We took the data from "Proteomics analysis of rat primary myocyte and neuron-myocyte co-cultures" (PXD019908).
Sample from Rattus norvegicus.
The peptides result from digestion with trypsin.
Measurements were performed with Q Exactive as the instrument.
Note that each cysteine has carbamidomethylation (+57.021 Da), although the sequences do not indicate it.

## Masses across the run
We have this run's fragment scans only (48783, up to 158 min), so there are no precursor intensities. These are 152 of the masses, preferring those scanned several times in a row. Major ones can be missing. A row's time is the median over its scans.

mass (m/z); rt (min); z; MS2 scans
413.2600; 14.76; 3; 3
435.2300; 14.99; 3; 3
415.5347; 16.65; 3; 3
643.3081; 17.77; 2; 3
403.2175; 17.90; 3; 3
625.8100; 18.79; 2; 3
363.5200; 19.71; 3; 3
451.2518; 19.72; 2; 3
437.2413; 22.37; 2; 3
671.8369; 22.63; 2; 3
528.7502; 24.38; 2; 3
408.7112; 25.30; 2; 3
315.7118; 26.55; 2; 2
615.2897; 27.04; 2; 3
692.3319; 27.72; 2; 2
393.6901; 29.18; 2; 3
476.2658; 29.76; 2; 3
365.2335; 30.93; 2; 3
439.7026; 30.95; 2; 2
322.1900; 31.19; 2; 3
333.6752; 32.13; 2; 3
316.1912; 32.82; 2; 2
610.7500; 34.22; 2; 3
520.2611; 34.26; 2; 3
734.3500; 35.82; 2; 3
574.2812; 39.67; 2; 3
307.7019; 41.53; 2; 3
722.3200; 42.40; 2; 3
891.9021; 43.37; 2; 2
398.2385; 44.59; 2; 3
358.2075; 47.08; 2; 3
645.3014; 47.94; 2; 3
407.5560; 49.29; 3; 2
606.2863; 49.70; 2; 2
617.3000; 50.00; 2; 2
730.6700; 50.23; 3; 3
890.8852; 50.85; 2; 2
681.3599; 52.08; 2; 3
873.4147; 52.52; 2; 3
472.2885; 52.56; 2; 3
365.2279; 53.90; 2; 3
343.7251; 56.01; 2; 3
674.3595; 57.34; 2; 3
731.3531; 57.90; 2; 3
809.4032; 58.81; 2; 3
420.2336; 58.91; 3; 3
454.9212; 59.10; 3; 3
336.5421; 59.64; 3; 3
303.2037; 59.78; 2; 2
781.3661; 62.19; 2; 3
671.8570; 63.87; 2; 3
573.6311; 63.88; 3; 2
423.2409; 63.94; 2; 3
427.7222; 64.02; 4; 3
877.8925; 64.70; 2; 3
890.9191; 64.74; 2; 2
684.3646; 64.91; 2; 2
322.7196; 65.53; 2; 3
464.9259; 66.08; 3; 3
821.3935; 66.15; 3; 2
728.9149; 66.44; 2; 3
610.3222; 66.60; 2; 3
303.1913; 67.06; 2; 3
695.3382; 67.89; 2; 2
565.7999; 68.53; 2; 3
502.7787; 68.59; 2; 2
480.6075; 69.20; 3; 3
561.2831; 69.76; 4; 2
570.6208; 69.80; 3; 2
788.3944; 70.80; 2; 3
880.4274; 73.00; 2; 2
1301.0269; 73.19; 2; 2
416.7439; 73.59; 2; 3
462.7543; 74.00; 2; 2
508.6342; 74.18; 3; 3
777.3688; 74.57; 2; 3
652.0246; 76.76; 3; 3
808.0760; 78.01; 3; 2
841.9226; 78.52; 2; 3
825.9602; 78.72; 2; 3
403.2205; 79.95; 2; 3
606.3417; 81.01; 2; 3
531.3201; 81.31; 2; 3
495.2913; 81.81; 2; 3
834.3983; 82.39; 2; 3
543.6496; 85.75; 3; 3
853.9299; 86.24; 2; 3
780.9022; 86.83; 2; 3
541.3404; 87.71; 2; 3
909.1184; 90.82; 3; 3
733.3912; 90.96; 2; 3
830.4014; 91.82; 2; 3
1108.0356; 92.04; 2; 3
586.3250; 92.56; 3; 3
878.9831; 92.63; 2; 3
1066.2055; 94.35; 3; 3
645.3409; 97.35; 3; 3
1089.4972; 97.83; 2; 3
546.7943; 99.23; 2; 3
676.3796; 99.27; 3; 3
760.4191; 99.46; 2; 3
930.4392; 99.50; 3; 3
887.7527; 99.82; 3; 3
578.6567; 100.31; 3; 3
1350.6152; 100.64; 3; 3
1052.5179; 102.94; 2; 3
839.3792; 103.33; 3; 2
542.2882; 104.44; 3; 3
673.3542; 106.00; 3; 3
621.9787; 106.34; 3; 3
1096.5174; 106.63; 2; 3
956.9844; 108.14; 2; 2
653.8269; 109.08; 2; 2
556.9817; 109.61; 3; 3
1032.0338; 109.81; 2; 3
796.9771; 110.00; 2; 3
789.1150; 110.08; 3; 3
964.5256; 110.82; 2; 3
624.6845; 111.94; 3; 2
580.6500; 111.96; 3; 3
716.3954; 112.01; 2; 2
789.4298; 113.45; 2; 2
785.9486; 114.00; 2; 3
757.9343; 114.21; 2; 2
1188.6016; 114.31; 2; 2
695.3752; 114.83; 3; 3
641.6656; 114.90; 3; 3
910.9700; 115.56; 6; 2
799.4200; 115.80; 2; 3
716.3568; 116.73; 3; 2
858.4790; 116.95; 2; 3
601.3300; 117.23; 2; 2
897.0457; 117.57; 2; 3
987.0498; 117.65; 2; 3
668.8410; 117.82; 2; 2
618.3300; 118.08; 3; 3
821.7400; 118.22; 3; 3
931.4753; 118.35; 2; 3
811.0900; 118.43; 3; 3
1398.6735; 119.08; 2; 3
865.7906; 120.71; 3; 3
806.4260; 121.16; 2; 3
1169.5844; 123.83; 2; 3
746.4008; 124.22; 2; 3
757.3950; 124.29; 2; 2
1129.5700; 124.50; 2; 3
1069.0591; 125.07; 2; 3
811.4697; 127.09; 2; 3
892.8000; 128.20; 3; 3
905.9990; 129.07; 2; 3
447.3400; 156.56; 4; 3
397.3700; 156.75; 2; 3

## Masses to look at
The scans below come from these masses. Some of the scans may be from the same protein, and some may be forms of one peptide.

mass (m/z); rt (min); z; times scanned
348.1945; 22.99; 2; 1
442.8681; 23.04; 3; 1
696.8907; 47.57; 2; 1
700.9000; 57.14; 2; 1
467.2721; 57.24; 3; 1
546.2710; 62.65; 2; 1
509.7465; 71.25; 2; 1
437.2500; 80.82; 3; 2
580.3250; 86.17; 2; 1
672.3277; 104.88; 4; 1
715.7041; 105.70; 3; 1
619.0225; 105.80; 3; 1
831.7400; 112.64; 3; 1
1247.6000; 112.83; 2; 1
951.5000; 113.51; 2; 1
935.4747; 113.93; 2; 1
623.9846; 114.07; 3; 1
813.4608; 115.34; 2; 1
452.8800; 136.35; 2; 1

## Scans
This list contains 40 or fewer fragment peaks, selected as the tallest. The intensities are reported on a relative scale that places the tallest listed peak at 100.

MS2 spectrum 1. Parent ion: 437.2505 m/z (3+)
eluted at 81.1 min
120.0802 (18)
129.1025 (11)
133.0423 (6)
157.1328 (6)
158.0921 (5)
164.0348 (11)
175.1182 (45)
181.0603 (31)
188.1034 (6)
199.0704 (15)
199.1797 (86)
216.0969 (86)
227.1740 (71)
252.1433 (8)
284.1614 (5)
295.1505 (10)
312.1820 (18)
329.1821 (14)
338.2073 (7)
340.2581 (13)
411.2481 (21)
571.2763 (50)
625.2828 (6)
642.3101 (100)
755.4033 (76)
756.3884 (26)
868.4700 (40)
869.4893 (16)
ID: SQLLLLACVHR
ID confidence: near certain
Explained peaks:
120.0802 (18) = ?
129.1025 (11) = ?
133.0423 (6) = immonium C(cam)
157.1328 (6) = ?
158.0921 (5) = y1-NH3
164.0348 (11) = ?
175.1182 (45) = y1
181.0603 (31) = ?
188.1034 (6) = a2
199.0704 (15) = b2-NH3
199.1797 (86) = LL-CO internal
216.0969 (86) = b2
227.1740 (71) = LL internal
252.1433 (8) = ?
284.1614 (5) = ?
295.1505 (10) = y2-NH3
312.1820 (18) = y2
329.1821 (14) = b3
338.2073 (7) = ?
340.2581 (13) = LLL internal
411.2481 (21) = y3
571.2763 (50) = y4
625.2828 (6) = y5-NH3
642.3101 (100) = y5
755.4033 (76) = y6
756.3884 (26) = ?
868.4700 (40) = y7
869.4893 (16) = ?

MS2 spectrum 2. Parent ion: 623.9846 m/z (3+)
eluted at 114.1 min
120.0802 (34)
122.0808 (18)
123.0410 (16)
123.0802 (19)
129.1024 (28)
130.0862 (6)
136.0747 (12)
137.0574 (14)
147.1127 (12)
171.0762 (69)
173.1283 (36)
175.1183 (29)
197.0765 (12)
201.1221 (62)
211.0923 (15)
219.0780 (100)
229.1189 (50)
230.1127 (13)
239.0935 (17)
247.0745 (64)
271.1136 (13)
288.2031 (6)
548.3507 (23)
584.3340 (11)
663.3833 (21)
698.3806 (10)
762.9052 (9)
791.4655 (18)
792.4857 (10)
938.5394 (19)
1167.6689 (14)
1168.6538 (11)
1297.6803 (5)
ID: DMVEVETQFKDFLLR
ID confidence: near certain
Explained peaks:
120.0802 (34) = immonium F
122.0808 (18) = ?
123.0410 (16) = ?
123.0802 (19) = ?
129.1024 (28) = ?
130.0862 (6) = ?
136.0747 (12) = ?
137.0574 (14) = ?
147.1127 (12) = ?
171.0762 (69) = ?
173.1283 (36) = ?
175.1183 (29) = y1
197.0765 (12) = ?
201.1221 (62) = VE-CO internal
211.0923 (15) = ?
219.0780 (100) = a2
229.1189 (50) = VE internal
230.1127 (13) = TQ internal
239.0935 (17) = ?
247.0745 (64) = b2
271.1136 (13) = ?
288.2031 (6) = y2
548.3507 (23) = y4
584.3340 (11) = y9++
663.3833 (21) = y5
698.3806 (10) = y11++
762.9052 (9) = y12++
791.4655 (18) = y6
792.4857 (10) = ?
938.5394 (19) = y7
1167.6689 (14) = y9
1168.6538 (11) = ?
1297.6803 (5) = ?

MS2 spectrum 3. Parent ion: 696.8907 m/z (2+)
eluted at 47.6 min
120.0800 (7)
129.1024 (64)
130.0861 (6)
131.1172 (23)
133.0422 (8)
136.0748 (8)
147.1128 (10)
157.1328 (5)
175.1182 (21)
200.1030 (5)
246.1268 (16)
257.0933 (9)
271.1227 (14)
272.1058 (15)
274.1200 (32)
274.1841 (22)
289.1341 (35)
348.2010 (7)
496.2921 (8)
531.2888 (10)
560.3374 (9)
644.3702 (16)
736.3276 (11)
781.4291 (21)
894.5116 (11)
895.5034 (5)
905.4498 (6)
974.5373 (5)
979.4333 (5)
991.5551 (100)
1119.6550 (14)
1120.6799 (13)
ID: ICKPLHIQEVR
ID confidence: near certain
Explained peaks:
120.0800 (7) = ?
129.1024 (64) = ?
130.0861 (6) = ?
131.1172 (23) = ?
133.0422 (8) = immonium C(cam)
136.0748 (8) = ?
147.1128 (10) = ?
157.1328 (5) = ?
175.1182 (21) = y1
200.1030 (5) = ?
246.1268 (16) = a2
257.0933 (9) = ?
271.1227 (14) = ?
272.1058 (15) = ?
274.1200 (32) = b2
274.1841 (22) = y2
289.1341 (35) = CK internal
348.2010 (7) = PLH internal
496.2921 (8) = y8++
531.2888 (10) = y4
560.3374 (9) = y9++
644.3702 (16) = y5
736.3276 (11) = ?
781.4291 (21) = y6
894.5116 (11) = y7
895.5034 (5) = ?
905.4498 (6) = ?
974.5373 (5) = y8-NH3
979.4333 (5) = ?
991.5551 (100) = y8
1119.6550 (14) = y9
1120.6799 (13) = ?

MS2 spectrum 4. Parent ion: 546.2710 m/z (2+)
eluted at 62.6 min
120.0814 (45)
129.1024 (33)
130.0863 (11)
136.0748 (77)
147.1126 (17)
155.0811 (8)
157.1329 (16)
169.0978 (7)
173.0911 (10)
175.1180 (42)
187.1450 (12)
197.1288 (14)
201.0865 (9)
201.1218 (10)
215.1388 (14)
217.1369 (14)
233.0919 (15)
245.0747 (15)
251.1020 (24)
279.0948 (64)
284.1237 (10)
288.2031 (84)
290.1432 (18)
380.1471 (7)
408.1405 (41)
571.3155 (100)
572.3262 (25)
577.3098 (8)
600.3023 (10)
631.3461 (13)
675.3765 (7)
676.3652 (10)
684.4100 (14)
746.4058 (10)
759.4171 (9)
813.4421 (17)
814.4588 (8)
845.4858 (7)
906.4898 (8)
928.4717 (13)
ID: YDEIPADLR
ID confidence: near certain
Explained peaks:
120.0814 (45) = ?
129.1024 (33) = ?
130.0863 (11) = ?
136.0748 (77) = immonium Y
147.1126 (17) = ?
155.0811 (8) = ?
157.1329 (16) = ?
169.0978 (7) = PA internal
173.0911 (10) = ?
175.1180 (42) = y1
187.1450 (12) = ?
197.1288 (14) = ?
201.0865 (9) = ?
201.1218 (10) = ?
215.1388 (14) = ?
217.1369 (14) = ?
233.0919 (15) = ?
245.0747 (15) = DE internal
251.1020 (24) = a2
279.0948 (64) = b2
284.1237 (10) = PAD internal
288.2031 (84) = y2
290.1432 (18) = ?
380.1471 (7) = a3
408.1405 (41) = b3
571.3155 (100) = y5
572.3262 (25) = ?
577.3098 (8) = ?
600.3023 (10) = ?
631.3461 (13) = ?
675.3765 (7) = ?
676.3652 (10) = ?
684.4100 (14) = y6
746.4058 (10) = ?
759.4171 (9) = ?
813.4421 (17) = y7
814.4588 (8) = ?
845.4858 (7) = ?
906.4898 (8) = ?
928.4717 (13) = y8

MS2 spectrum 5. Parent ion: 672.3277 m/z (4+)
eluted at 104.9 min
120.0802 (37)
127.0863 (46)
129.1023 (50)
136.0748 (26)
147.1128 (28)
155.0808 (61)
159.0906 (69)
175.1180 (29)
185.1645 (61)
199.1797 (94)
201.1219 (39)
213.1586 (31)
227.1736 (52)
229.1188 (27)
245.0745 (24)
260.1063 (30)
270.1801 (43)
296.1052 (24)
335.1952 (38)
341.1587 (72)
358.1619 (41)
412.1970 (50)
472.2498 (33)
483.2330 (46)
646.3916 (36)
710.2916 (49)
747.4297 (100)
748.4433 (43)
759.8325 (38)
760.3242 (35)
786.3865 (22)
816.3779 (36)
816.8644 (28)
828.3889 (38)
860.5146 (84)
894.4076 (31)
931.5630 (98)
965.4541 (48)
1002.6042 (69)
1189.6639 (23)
ID: ILEDLDSLGVLVCYMHNQNHSTK
ID confidence: near certain
Explained peaks:
120.0802 (37) = ?
127.0863 (46) = ?
129.1023 (50) = y1-H2O
136.0748 (26) = immonium Y
147.1128 (28) = y1
155.0808 (61) = ?
159.0906 (69) = ?
175.1180 (29) = ?
185.1645 (61) = ?
199.1797 (94) = a2
201.1219 (39) = ?
213.1586 (31) = ?
227.1736 (52) = b2
229.1188 (27) = ?
245.0745 (24) = ?
260.1063 (30) = ?
270.1801 (43) = LGV internal
296.1052 (24) = ?
335.1952 (38) = y3
341.1587 (72) = ?
358.1619 (41) = LED internal
412.1970 (50) = ?
472.2498 (33) = y4
483.2330 (46) = y8++
646.3916 (36) = ?
710.2916 (49) = y11++
747.4297 (100) = ?
748.4433 (43) = ?
759.8325 (38) = y12++
760.3242 (35) = ?
786.3865 (22) = b7
816.3779 (36) = y13++
816.8644 (28) = ?
828.3889 (38) = y7
860.5146 (84) = ?
894.4076 (31) = y15++
931.5630 (98) = ?
965.4541 (48) = y8
1002.6042 (69) = ?
1189.6639 (23) = ?

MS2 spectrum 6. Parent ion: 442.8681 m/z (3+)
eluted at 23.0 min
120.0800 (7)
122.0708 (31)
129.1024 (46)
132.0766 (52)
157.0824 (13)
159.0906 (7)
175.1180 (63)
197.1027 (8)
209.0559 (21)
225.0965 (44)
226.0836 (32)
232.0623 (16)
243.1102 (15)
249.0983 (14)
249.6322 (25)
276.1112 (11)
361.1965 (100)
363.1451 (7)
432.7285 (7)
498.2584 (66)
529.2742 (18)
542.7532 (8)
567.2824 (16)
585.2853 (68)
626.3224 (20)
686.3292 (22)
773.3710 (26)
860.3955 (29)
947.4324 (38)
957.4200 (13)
ID: NQHSSSTSHWR
ID confidence: near certain
Explained peaks:
120.0800 (7) = ?
122.0708 (31) = ?
129.1024 (46) = ?
132.0766 (52) = ?
157.0824 (13) = ?
159.0906 (7) = immonium W
175.1180 (63) = y1
197.1027 (8) = ?
209.0559 (21) = ?
225.0965 (44) = b2-H2O
226.0836 (32) = b2-NH3
232.0623 (16) = ?
243.1102 (15) = b2
249.0983 (14) = ?
249.6322 (25) = y3++
276.1112 (11) = ?
361.1965 (100) = y2
363.1451 (7) = b3-NH3
432.7285 (7) = ?
498.2584 (66) = y3
529.2742 (18) = ?
542.7532 (8) = y9++
567.2824 (16) = y4-H2O
585.2853 (68) = y4
626.3224 (20) = ?
686.3292 (22) = y5
773.3710 (26) = y6
860.3955 (29) = y7
947.4324 (38) = y8
957.4200 (13) = ?

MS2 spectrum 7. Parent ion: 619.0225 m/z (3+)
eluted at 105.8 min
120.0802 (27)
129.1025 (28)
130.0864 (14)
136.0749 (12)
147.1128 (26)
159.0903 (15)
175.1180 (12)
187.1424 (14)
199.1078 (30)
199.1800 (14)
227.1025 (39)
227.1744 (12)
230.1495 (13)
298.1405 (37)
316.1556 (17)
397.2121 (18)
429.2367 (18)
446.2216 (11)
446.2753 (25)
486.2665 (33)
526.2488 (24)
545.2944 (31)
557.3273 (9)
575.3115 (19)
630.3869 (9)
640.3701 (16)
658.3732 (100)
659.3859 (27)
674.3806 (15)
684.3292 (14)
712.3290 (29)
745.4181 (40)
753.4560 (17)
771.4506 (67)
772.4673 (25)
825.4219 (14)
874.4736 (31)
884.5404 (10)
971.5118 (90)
ID: TKTDVIILPEAVEWIK
ID confidence: near certain
Explained peaks:
120.0802 (27) = ?
129.1025 (28) = y1-H2O
130.0864 (14) = y1-NH3
136.0749 (12) = ?
147.1128 (26) = y1
159.0903 (15) = immonium W
175.1180 (12) = ?
187.1424 (14) = ?
199.1078 (30) = PE-CO internal
199.1800 (14) = II-CO internal
227.1025 (39) = PE internal
227.1744 (12) = II internal
230.1495 (13) = b2
298.1405 (37) = PEA internal
316.1556 (17) = ?
397.2121 (18) = ?
429.2367 (18) = ?
446.2216 (11) = b4
446.2753 (25) = y3
486.2665 (33) = y8++
526.2488 (24) = PEAVE internal
545.2944 (31) = b5
557.3273 (9) = ?
575.3115 (19) = y4
630.3869 (9) = ?
640.3701 (16) = b6-H2O
658.3732 (100) = b6
659.3859 (27) = ?
674.3806 (15) = y5
684.3292 (14) = ?
712.3290 (29) = PEAVEW internal
745.4181 (40) = y6
753.4560 (17) = b7-H2O
771.4506 (67) = b7
772.4673 (25) = ?
825.4219 (14) = ?
874.4736 (31) = y7
884.5404 (10) = b8
971.5118 (90) = y8

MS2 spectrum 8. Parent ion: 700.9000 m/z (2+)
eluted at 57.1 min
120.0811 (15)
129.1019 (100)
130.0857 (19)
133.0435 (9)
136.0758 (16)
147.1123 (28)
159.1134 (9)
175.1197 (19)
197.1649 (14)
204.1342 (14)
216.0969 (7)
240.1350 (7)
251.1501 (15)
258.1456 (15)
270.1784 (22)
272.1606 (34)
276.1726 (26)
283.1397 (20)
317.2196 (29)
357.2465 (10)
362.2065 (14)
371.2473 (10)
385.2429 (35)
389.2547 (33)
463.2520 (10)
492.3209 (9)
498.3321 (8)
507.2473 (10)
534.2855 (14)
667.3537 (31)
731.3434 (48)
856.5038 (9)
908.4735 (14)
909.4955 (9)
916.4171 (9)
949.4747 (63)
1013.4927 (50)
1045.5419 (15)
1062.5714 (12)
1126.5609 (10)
ID: KLLHNFLATSQK isolated at M+1
ID confidence: near certain
Explained peaks:
120.0811 (15) = immonium F
129.1019 (100) = y1-H2O
130.0857 (19) = y1-NH3
133.0435 (9) = ?
136.0758 (16) = ?
147.1123 (28) = y1
159.1134 (9) = ?
175.1197 (19) = ?
197.1649 (14) = ?
204.1342 (14) = ?
216.0969 (7) = ?
240.1350 (7) = ?
251.1501 (15) = ?
258.1456 (15) = y2-NH3
270.1784 (22) = ?
272.1606 (34) = ?
276.1726 (26) = ?
283.1397 (20) = ?
317.2196 (29) = ?
357.2465 (10) = ?
362.2065 (14) = y3
371.2473 (10) = ?
385.2429 (35) = ?
389.2547 (33) = ?
463.2520 (10) = y4
492.3209 (9) = b4
498.3321 (8) = ?
507.2473 (10) = ?
534.2855 (14) = y5
667.3537 (31) = ?
731.3434 (48) = ?
856.5038 (9) = ?
908.4735 (14) = y8
909.4955 (9) = ?
916.4171 (9) = ?
949.4747 (63) = ?
1013.4927 (50) = ?
1045.5419 (15) = y9
1062.5714 (12) = ?
1126.5609 (10) = ?

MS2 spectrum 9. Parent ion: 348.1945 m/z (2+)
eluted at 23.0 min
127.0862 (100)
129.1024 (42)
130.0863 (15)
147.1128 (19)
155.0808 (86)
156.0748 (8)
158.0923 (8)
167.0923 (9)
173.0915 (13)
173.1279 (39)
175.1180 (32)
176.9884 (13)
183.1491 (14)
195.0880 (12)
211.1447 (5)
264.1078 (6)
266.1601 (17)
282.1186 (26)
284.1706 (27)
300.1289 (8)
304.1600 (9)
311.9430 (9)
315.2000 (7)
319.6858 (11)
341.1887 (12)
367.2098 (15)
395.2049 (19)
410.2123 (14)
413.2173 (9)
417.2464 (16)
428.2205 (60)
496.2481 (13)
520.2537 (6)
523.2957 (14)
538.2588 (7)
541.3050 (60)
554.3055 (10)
ID: GPLSGHK
ID confidence: near certain
Explained peaks:
127.0862 (100) = a2
129.1024 (42) = y1-H2O
130.0863 (15) = y1-NH3
147.1128 (19) = y1
155.0808 (86) = b2
156.0748 (8) = ?
158.0923 (8) = ?
167.0923 (9) = GH-CO internal
173.0915 (13) = ?
173.1279 (39) = ?
175.1180 (32) = ?
176.9884 (13) = ?
183.1491 (14) = PL-CO internal
195.0880 (12) = GH internal
211.1447 (5) = PL internal
264.1078 (6) = SGH-H2O internal
266.1601 (17) = y2-H2O
282.1186 (26) = SGH internal
284.1706 (27) = y2
300.1289 (8) = ?
304.1600 (9) = ?
311.9430 (9) = ?
315.2000 (7) = ?
319.6858 (11) = y6++
341.1887 (12) = y3
367.2098 (15) = ?
395.2049 (19) = LSGH internal
410.2123 (14) = y4-H2O
413.2173 (9) = ?
417.2464 (16) = ?
428.2205 (60) = y4
496.2481 (13) = ?
520.2537 (6) = ?
523.2957 (14) = y5-H2O
538.2588 (7) = ?
541.3050 (60) = y5
554.3055 (10) = ?

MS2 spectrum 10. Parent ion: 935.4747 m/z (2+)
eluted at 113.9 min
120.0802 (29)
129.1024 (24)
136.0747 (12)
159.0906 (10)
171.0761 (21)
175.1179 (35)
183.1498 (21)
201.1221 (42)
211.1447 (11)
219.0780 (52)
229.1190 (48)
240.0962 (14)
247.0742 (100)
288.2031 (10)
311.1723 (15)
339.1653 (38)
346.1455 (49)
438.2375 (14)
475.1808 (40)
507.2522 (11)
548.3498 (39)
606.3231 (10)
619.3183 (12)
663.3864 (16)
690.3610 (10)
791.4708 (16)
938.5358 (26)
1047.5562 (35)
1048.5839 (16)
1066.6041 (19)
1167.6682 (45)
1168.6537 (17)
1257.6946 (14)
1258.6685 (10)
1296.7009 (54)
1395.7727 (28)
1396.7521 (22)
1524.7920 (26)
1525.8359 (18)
The same neutral mass as scan 2, at another charge and at about the same time. The peaks in common include that scan's b2, y1, y2, y4, y5, y6, y7 and y9.
ID: DMVEVETQFKDFLLR
ID confidence: near certain
Explained peaks:
120.0802 (29) = immonium F
129.1024 (24) = ?
136.0747 (12) = ?
159.0906 (10) = ?
171.0761 (21) = ?
175.1179 (35) = y1
183.1498 (21) = ?
201.1221 (42) = VE-CO internal
211.1447 (11) = ?
219.0780 (52) = a2
229.1190 (48) = VE internal
240.0962 (14) = ?
247.0742 (100) = b2
288.2031 (10) = y2
311.1723 (15) = ?
339.1653 (38) = ?
346.1455 (49) = b3
438.2375 (14) = ?
475.1808 (40) = b4
507.2522 (11) = ?
548.3498 (39) = y4
606.3231 (10) = ?
619.3183 (12) = ?
663.3864 (16) = y5
690.3610 (10) = ?
791.4708 (16) = y6
938.5358 (26) = y7
1047.5562 (35) = ?
1048.5839 (16) = y8-H2O
1066.6041 (19) = y8
1167.6682 (45) = y9
1168.6537 (17) = ?
1257.6946 (14) = ?
1258.6685 (10) = ?
1296.7009 (54) = y10
1395.7727 (28) = y11
1396.7521 (22) = ?
1524.7920 (26) = y12
1525.8359 (18) = ?

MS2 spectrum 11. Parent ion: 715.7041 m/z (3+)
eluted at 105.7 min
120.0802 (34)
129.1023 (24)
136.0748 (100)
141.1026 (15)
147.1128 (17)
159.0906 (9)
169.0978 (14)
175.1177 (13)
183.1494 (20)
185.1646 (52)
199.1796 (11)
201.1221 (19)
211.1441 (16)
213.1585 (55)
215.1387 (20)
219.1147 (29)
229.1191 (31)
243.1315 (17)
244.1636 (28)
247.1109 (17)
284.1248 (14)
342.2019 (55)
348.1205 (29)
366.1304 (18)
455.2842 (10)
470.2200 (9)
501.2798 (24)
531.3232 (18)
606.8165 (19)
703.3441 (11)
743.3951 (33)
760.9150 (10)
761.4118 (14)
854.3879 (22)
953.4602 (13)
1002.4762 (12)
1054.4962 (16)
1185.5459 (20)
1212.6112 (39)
ID: DSYIEVLLPLGSDPDLRDK
ID confidence: very likely
Explained peaks:
120.0802 (34) = ?
129.1023 (24) = y1-H2O
136.0748 (100) = immonium Y
141.1026 (15) = ?
147.1128 (17) = y1
159.0906 (9) = ?
169.0978 (14) = ?
175.1177 (13) = ?
183.1494 (20) = ?
185.1646 (52) = ?
199.1796 (11) = ?
201.1221 (19) = ?
211.1441 (16) = ?
213.1585 (55) = ?
215.1387 (20) = ?
219.1147 (29) = ?
229.1191 (31) = ?
243.1315 (17) = ?
244.1636 (28) = ?
247.1109 (17) = ?
284.1248 (14) = ?
342.2019 (55) = IEV internal
348.1205 (29) = b3-H2O
366.1304 (18) = b3
455.2842 (10) = IEVL internal
470.2200 (9) = PLGSD internal
501.2798 (24) = ?
531.3232 (18) = y4
606.8165 (19) = y11++
703.3441 (11) = ?
743.3951 (33) = y6
760.9150 (10) = y14-NH3++
761.4118 (14) = y14-NH3++ isotope
854.3879 (22) = ?
953.4602 (13) = ?
1002.4762 (12) = y9
1054.4962 (16) = ?
1185.5459 (20) = ?
1212.6112 (39) = y11

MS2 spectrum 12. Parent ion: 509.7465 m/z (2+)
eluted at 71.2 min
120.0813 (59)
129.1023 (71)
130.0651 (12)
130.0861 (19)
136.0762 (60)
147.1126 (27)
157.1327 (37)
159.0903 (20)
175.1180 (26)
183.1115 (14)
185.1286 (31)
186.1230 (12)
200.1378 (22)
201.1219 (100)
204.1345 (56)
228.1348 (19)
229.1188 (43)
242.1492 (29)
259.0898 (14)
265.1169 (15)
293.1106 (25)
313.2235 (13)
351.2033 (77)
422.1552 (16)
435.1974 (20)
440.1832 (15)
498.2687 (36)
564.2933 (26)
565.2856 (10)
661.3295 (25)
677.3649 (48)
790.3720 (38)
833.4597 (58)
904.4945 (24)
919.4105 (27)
ID: VEEYFFGK
ID confidence: near certain
Explained peaks:
120.0813 (59) = immonium F
129.1023 (71) = y1-H2O
130.0651 (12) = ?
130.0861 (19) = y1-NH3
136.0762 (60) = immonium Y
147.1126 (27) = y1
157.1327 (37) = ?
159.0903 (20) = ?
175.1180 (26) = ?
183.1115 (14) = ?
185.1286 (31) = ?
186.1230 (12) = y2-H2O
200.1378 (22) = ?
201.1219 (100) = a2
204.1345 (56) = y2
228.1348 (19) = ?
229.1188 (43) = b2
242.1492 (29) = ?
259.0898 (14) = EE internal
265.1169 (15) = EY-CO internal
293.1106 (25) = EY internal
313.2235 (13) = ?
351.2033 (77) = y3
422.1552 (16) = EEY internal
435.1974 (20) = ?
440.1832 (15) = EYF internal
498.2687 (36) = y4
564.2933 (26) = ?
565.2856 (10) = ?
661.3295 (25) = y5
677.3649 (48) = ?
790.3720 (38) = y6
833.4597 (58) = ?
904.4945 (24) = ?
919.4105 (27) = y7

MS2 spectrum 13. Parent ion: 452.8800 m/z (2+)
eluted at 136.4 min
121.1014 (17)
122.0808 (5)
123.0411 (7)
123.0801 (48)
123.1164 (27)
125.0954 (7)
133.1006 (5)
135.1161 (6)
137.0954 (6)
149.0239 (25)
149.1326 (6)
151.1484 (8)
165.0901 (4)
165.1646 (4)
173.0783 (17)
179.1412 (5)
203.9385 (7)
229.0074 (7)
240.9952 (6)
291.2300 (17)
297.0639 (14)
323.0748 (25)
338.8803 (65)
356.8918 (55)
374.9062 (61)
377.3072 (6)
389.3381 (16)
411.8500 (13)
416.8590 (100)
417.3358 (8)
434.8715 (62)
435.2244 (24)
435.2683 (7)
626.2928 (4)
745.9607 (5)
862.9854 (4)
ID: no reliable match

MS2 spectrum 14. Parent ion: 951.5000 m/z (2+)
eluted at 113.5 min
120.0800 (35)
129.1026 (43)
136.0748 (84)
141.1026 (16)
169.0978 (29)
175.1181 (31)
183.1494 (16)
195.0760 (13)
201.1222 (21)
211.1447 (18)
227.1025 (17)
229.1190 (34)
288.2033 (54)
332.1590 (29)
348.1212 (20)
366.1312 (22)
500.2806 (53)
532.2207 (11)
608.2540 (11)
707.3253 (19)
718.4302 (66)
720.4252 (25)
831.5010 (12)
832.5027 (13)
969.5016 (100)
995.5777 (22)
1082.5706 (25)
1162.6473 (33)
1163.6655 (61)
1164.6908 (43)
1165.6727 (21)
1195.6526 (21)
Compared with scan 11, the neutral mass is about 243.11 Da lighter. Recurring here: scan 11's b3. Shifted by that mass: scan 11's y6 to 500.2806 (y4 here), y11 to 969.5016 (y9 here).
ID: DSYIEVLLPLGSDPDLR
ID confidence: very likely
Explained peaks:
120.0800 (35) = ?
129.1026 (43) = ?
136.0748 (84) = immonium Y
141.1026 (16) = ?
169.0978 (29) = ?
175.1181 (31) = y1
183.1494 (16) = LP-CO internal
195.0760 (13) = ?
201.1222 (21) = EV-CO internal
211.1447 (18) = LP internal
227.1025 (17) = ?
229.1190 (34) = EV internal
288.2033 (54) = y2
332.1590 (29) = ?
348.1212 (20) = b3-H2O
366.1312 (22) = b3
500.2806 (53) = y4
532.2207 (11) = ?
608.2540 (11) = b5
707.3253 (19) = b6
718.4302 (66) = ?
720.4252 (25) = ?
831.5010 (12) = ?
832.5027 (13) = ?
969.5016 (100) = y9
995.5777 (22) = ?
1082.5706 (25) = y10
1162.6473 (33) = ?
1163.6655 (61) = ?
1164.6908 (43) = ?
1165.6727 (21) = ?
1195.6526 (21) = y11

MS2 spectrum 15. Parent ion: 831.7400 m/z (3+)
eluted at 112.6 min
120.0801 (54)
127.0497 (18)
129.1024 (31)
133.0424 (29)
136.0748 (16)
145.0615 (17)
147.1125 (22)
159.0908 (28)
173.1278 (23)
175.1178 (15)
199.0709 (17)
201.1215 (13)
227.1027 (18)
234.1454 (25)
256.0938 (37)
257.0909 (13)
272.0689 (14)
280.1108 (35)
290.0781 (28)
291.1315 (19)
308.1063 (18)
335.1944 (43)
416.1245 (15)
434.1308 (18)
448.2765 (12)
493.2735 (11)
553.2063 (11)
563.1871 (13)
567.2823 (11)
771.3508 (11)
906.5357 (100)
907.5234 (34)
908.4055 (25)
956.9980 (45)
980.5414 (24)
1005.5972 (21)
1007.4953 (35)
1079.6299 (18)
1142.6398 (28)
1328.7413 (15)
ID: GSECFPETGSLWHVPLTFITSK
ID confidence: near certain
Explained peaks:
120.0801 (54) = immonium F
127.0497 (18) = b2-H2O
129.1024 (31) = y1-H2O
133.0424 (29) = immonium C(cam)
136.0748 (16) = ?
145.0615 (17) = b2
147.1125 (22) = y1
159.0908 (28) = immonium W
173.1278 (23) = SL-CO internal
175.1178 (15) = ?
199.0709 (17) = ?
201.1215 (13) = SL internal
227.1027 (18) = PE internal
234.1454 (25) = y2
256.0938 (37) = b3-H2O
257.0909 (13) = ?
272.0689 (14) = EC-H2O internal
280.1108 (35) = CF-CO internal
290.0781 (28) = EC internal
291.1315 (19) = ?
308.1063 (18) = CF internal
335.1944 (43) = y3
416.1245 (15) = b4-H2O
434.1308 (18) = b4
448.2765 (12) = y4
493.2735 (11) = ?
553.2063 (11) = ?
563.1871 (13) = b5-H2O
567.2823 (11) = ?
771.3508 (11) = ?
906.5357 (100) = y8
907.5234 (34) = ?
908.4055 (25) = ?
956.9980 (45) = y17++
980.5414 (24) = ?
1005.5972 (21) = y9
1007.4953 (35) = ?
1079.6299 (18) = ?
1142.6398 (28) = y10
1328.7413 (15) = y11

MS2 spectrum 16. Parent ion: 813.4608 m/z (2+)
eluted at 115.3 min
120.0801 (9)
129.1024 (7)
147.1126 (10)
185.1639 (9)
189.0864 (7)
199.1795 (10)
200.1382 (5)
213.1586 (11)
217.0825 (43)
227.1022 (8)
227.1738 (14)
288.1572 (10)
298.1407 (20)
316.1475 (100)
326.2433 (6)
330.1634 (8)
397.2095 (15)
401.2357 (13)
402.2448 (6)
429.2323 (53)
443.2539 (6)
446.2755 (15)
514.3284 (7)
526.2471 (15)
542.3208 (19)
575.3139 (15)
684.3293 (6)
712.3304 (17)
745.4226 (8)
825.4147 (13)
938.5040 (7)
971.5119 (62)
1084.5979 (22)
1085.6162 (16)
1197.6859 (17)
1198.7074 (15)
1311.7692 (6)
Relative to scan 7, this peptide measures about 229.14 Da lighter. The peaks in common include that scan's y1, y3, y4, y6 and y8. Shifted by that mass: scan 7's b4 to 217.0825 (b2 here), b5 to 316.1475 (b3 here), b6 to 429.2323 (b4 here), b7 to 542.3208 (b5 here).
ID: TDVIILPEAVEWIK
ID confidence: near certain
Explained peaks:
120.0801 (9) = ?
129.1024 (7) = y1-H2O
147.1126 (10) = y1
185.1639 (9) = VI-CO internal
189.0864 (7) = a2
199.1795 (10) = II-CO internal
200.1382 (5) = ?
213.1586 (11) = VI internal
217.0825 (43) = b2
227.1022 (8) = PE internal
227.1738 (14) = II internal
288.1572 (10) = a3
298.1407 (20) = b3-H2O
316.1475 (100) = b3
326.2433 (6) = VII internal
330.1634 (8) = ?
397.2095 (15) = PEAV internal
401.2357 (13) = a4
402.2448 (6) = ?
429.2323 (53) = b4
443.2539 (6) = ?
446.2755 (15) = y3
514.3284 (7) = ?
526.2471 (15) = PEAVE internal
542.3208 (19) = b5
575.3139 (15) = y4
684.3293 (6) = ?
712.3304 (17) = PEAVEW internal
745.4226 (8) = y6
825.4147 (13) = ?
938.5040 (7) = ?
971.5119 (62) = y8
1084.5979 (22) = y9
1085.6162 (16) = ?
1197.6859 (17) = y10
1198.7074 (15) = ?
1311.7692 (6) = ?

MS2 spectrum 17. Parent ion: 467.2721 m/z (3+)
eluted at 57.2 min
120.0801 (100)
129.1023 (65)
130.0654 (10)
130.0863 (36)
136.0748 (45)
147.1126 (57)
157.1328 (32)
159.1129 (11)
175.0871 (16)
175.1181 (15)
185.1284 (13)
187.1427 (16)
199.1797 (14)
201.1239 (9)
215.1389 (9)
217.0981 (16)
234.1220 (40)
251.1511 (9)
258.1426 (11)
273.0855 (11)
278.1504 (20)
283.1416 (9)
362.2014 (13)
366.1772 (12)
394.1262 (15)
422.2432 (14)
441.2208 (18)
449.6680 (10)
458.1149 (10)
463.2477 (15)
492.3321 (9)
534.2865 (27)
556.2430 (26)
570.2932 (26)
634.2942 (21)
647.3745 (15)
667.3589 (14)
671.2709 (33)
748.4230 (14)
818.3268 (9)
ID: KLLHNFLATSQK
ID confidence: near certain
Explained peaks:
120.0801 (100) = immonium F
129.1023 (65) = y1-H2O
130.0654 (10) = ?
130.0863 (36) = y1-NH3
136.0748 (45) = ?
147.1126 (57) = y1
157.1328 (32) = ?
159.1129 (11) = ?
175.0871 (16) = ?
175.1181 (15) = ?
185.1284 (13) = ?
187.1427 (16) = ?
199.1797 (14) = ?
201.1239 (9) = ?
215.1389 (9) = ?
217.0981 (16) = ?
234.1220 (40) = ?
251.1511 (9) = ?
258.1426 (11) = y2-NH3
273.0855 (11) = ?
278.1504 (20) = ?
283.1416 (9) = ?
362.2014 (13) = y3
366.1772 (12) = ?
394.1262 (15) = ?
422.2432 (14) = ?
441.2208 (18) = ?
449.6680 (10) = ?
458.1149 (10) = ?
463.2477 (15) = y4
492.3321 (9) = b4
534.2865 (27) = y5
556.2430 (26) = ?
570.2932 (26) = ?
634.2942 (21) = ?
647.3745 (15) = y6
667.3589 (14) = ?
671.2709 (33) = ?
748.4230 (14) = ?
818.3268 (9) = ?

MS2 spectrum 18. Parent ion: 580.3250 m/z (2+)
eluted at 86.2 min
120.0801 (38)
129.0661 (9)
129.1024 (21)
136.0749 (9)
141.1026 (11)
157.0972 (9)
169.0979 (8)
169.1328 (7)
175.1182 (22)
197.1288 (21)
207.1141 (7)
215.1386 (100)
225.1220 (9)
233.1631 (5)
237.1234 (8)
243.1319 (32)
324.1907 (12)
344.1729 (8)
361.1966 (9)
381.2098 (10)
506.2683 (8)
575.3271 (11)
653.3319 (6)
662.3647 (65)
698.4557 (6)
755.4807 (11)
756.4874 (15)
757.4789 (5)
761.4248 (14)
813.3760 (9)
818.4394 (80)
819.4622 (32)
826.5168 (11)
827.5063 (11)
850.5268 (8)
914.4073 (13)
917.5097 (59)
ID: EIVGVSTIWR
ID confidence: near certain
Explained peaks:
120.0801 (38) = ?
129.0661 (9) = ?
129.1024 (21) = VG-CO internal
136.0749 (9) = ?
141.1026 (11) = ?
157.0972 (9) = VG internal
169.0979 (8) = ?
169.1328 (7) = ?
175.1182 (22) = y1
197.1288 (21) = ?
207.1141 (7) = ?
215.1386 (100) = a2
225.1220 (9) = b2-H2O
233.1631 (5) = ?
237.1234 (8) = ?
243.1319 (32) = b2
324.1907 (12) = b3-H2O
344.1729 (8) = y2-NH3
361.1966 (9) = y2
381.2098 (10) = b4-H2O
506.2683 (8) = ?
575.3271 (11) = y4
653.3319 (6) = ?
662.3647 (65) = y5
698.4557 (6) = ?
755.4807 (11) = ?
756.4874 (15) = ?
757.4789 (5) = ?
761.4248 (14) = y6
813.3760 (9) = ?
818.4394 (80) = y7
819.4622 (32) = ?
826.5168 (11) = ?
827.5063 (11) = ?
850.5268 (8) = ?
914.4073 (13) = ?
917.5097 (59) = y8

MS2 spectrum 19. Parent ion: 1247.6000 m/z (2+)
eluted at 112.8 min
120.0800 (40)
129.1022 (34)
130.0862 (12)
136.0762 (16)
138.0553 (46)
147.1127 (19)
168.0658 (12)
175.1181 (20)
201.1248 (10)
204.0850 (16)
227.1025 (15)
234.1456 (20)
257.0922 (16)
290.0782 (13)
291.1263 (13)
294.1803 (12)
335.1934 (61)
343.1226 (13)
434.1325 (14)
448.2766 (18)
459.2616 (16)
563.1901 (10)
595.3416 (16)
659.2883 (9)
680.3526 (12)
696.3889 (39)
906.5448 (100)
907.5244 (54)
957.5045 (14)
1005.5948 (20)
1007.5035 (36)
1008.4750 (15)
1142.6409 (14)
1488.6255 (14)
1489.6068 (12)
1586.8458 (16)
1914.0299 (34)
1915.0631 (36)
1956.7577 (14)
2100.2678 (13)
ID: GSECFPETGSLWHVPLTFITSK isolated at M+1
ID confidence: very likely
Explained peaks:
120.0800 (40) = immonium F
129.1022 (34) = y1-H2O
130.0862 (12) = y1-NH3
136.0762 (16) = ?
138.0553 (46) = ?
147.1127 (19) = y1
168.0658 (12) = ?
175.1181 (20) = ?
201.1248 (10) = SL internal
204.0850 (16) = ?
227.1025 (15) = PE internal
234.1456 (20) = y2
257.0922 (16) = ?
290.0782 (13) = EC internal
291.1263 (13) = ?
294.1803 (12) = ?
335.1934 (61) = y3
343.1226 (13) = ?
434.1325 (14) = b4
448.2766 (18) = y4
459.2616 (16) = PLTF internal
563.1901 (10) = b5-H2O
595.3416 (16) = y5
659.2883 (9) = ?
680.3526 (12) = ?
696.3889 (39) = y6
906.5448 (100) = y8
907.5244 (54) = ?
957.5045 (14) = ?
1005.5948 (20) = y9
1007.5035 (36) = ?
1008.4750 (15) = ?
1142.6409 (14) = y10
1488.6255 (14) = b13
1489.6068 (12) = ?
1586.8458 (16) = ?
1914.0299 (34) = ?
1915.0631 (36) = ?
1956.7577 (14) = ?
2100.2678 (13) = ?

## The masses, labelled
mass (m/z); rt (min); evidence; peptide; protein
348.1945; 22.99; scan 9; GPLSGHK; Gfm1
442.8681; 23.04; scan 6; NQHSSSTSHWR; Erap1
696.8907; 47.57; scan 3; ICKPLHIQEVR; Acot9
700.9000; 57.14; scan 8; KLLHNFLATSQK isolated at M+1; Acot9
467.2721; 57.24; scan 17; KLLHNFLATSQK; Acot9
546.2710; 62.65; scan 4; YDEIPADLR; Gfm1
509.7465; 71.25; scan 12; VEEYFFGK; Erap1
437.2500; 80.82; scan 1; SQLLLLACVHR; Erap1
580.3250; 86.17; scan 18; EIVGVSTIWR; Acot9
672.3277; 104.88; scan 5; ILEDLDSLGVLVCYMHNQNHSTK; Acot9
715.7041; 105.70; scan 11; DSYIEVLLPLGSDPDLRDK; Acot9
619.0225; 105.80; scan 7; TKTDVIILPEAVEWIK; Erap1
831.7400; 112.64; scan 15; GSECFPETGSLWHVPLTFITSK; Erap1
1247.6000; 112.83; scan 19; GSECFPETGSLWHVPLTFITSK isolated at M+1; Erap1
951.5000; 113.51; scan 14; DSYIEVLLPLGSDPDLR; Acot9
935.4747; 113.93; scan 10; DMVEVETQFKDFLLR; Erap1
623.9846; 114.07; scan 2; DMVEVETQFKDFLLR; Erap1
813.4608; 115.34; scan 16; TDVIILPEAVEWIK; Erap1
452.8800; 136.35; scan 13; not assigned; -

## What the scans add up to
- Scans 1, 2, 6, 7, 10, 12, 15, 16 and 19: 7 peptides of Endoplasmic reticulum aminopeptidase 1 (Erap1, Q9JJ22). These scans cover residues 385-392, 490-500, 541-562, 573-588, 680-694 and 718-728 of its 930 residues.
- Scans 3, 5, 8, 11, 14, 17 and 18: 6 peptides of Acyl-CoA thioesterase 9 (Acot9, F7ETS0). These scans cover residues 30-40, 45-54, 64-75, 84-102 and 115-137 of its 445 residues.
- Scans 4 and 9: 2 peptides of Elongation factor G, mitochondrial (Gfm1, Q07803). These scans cover residues 236-244 and 597-603 of its 751 residues.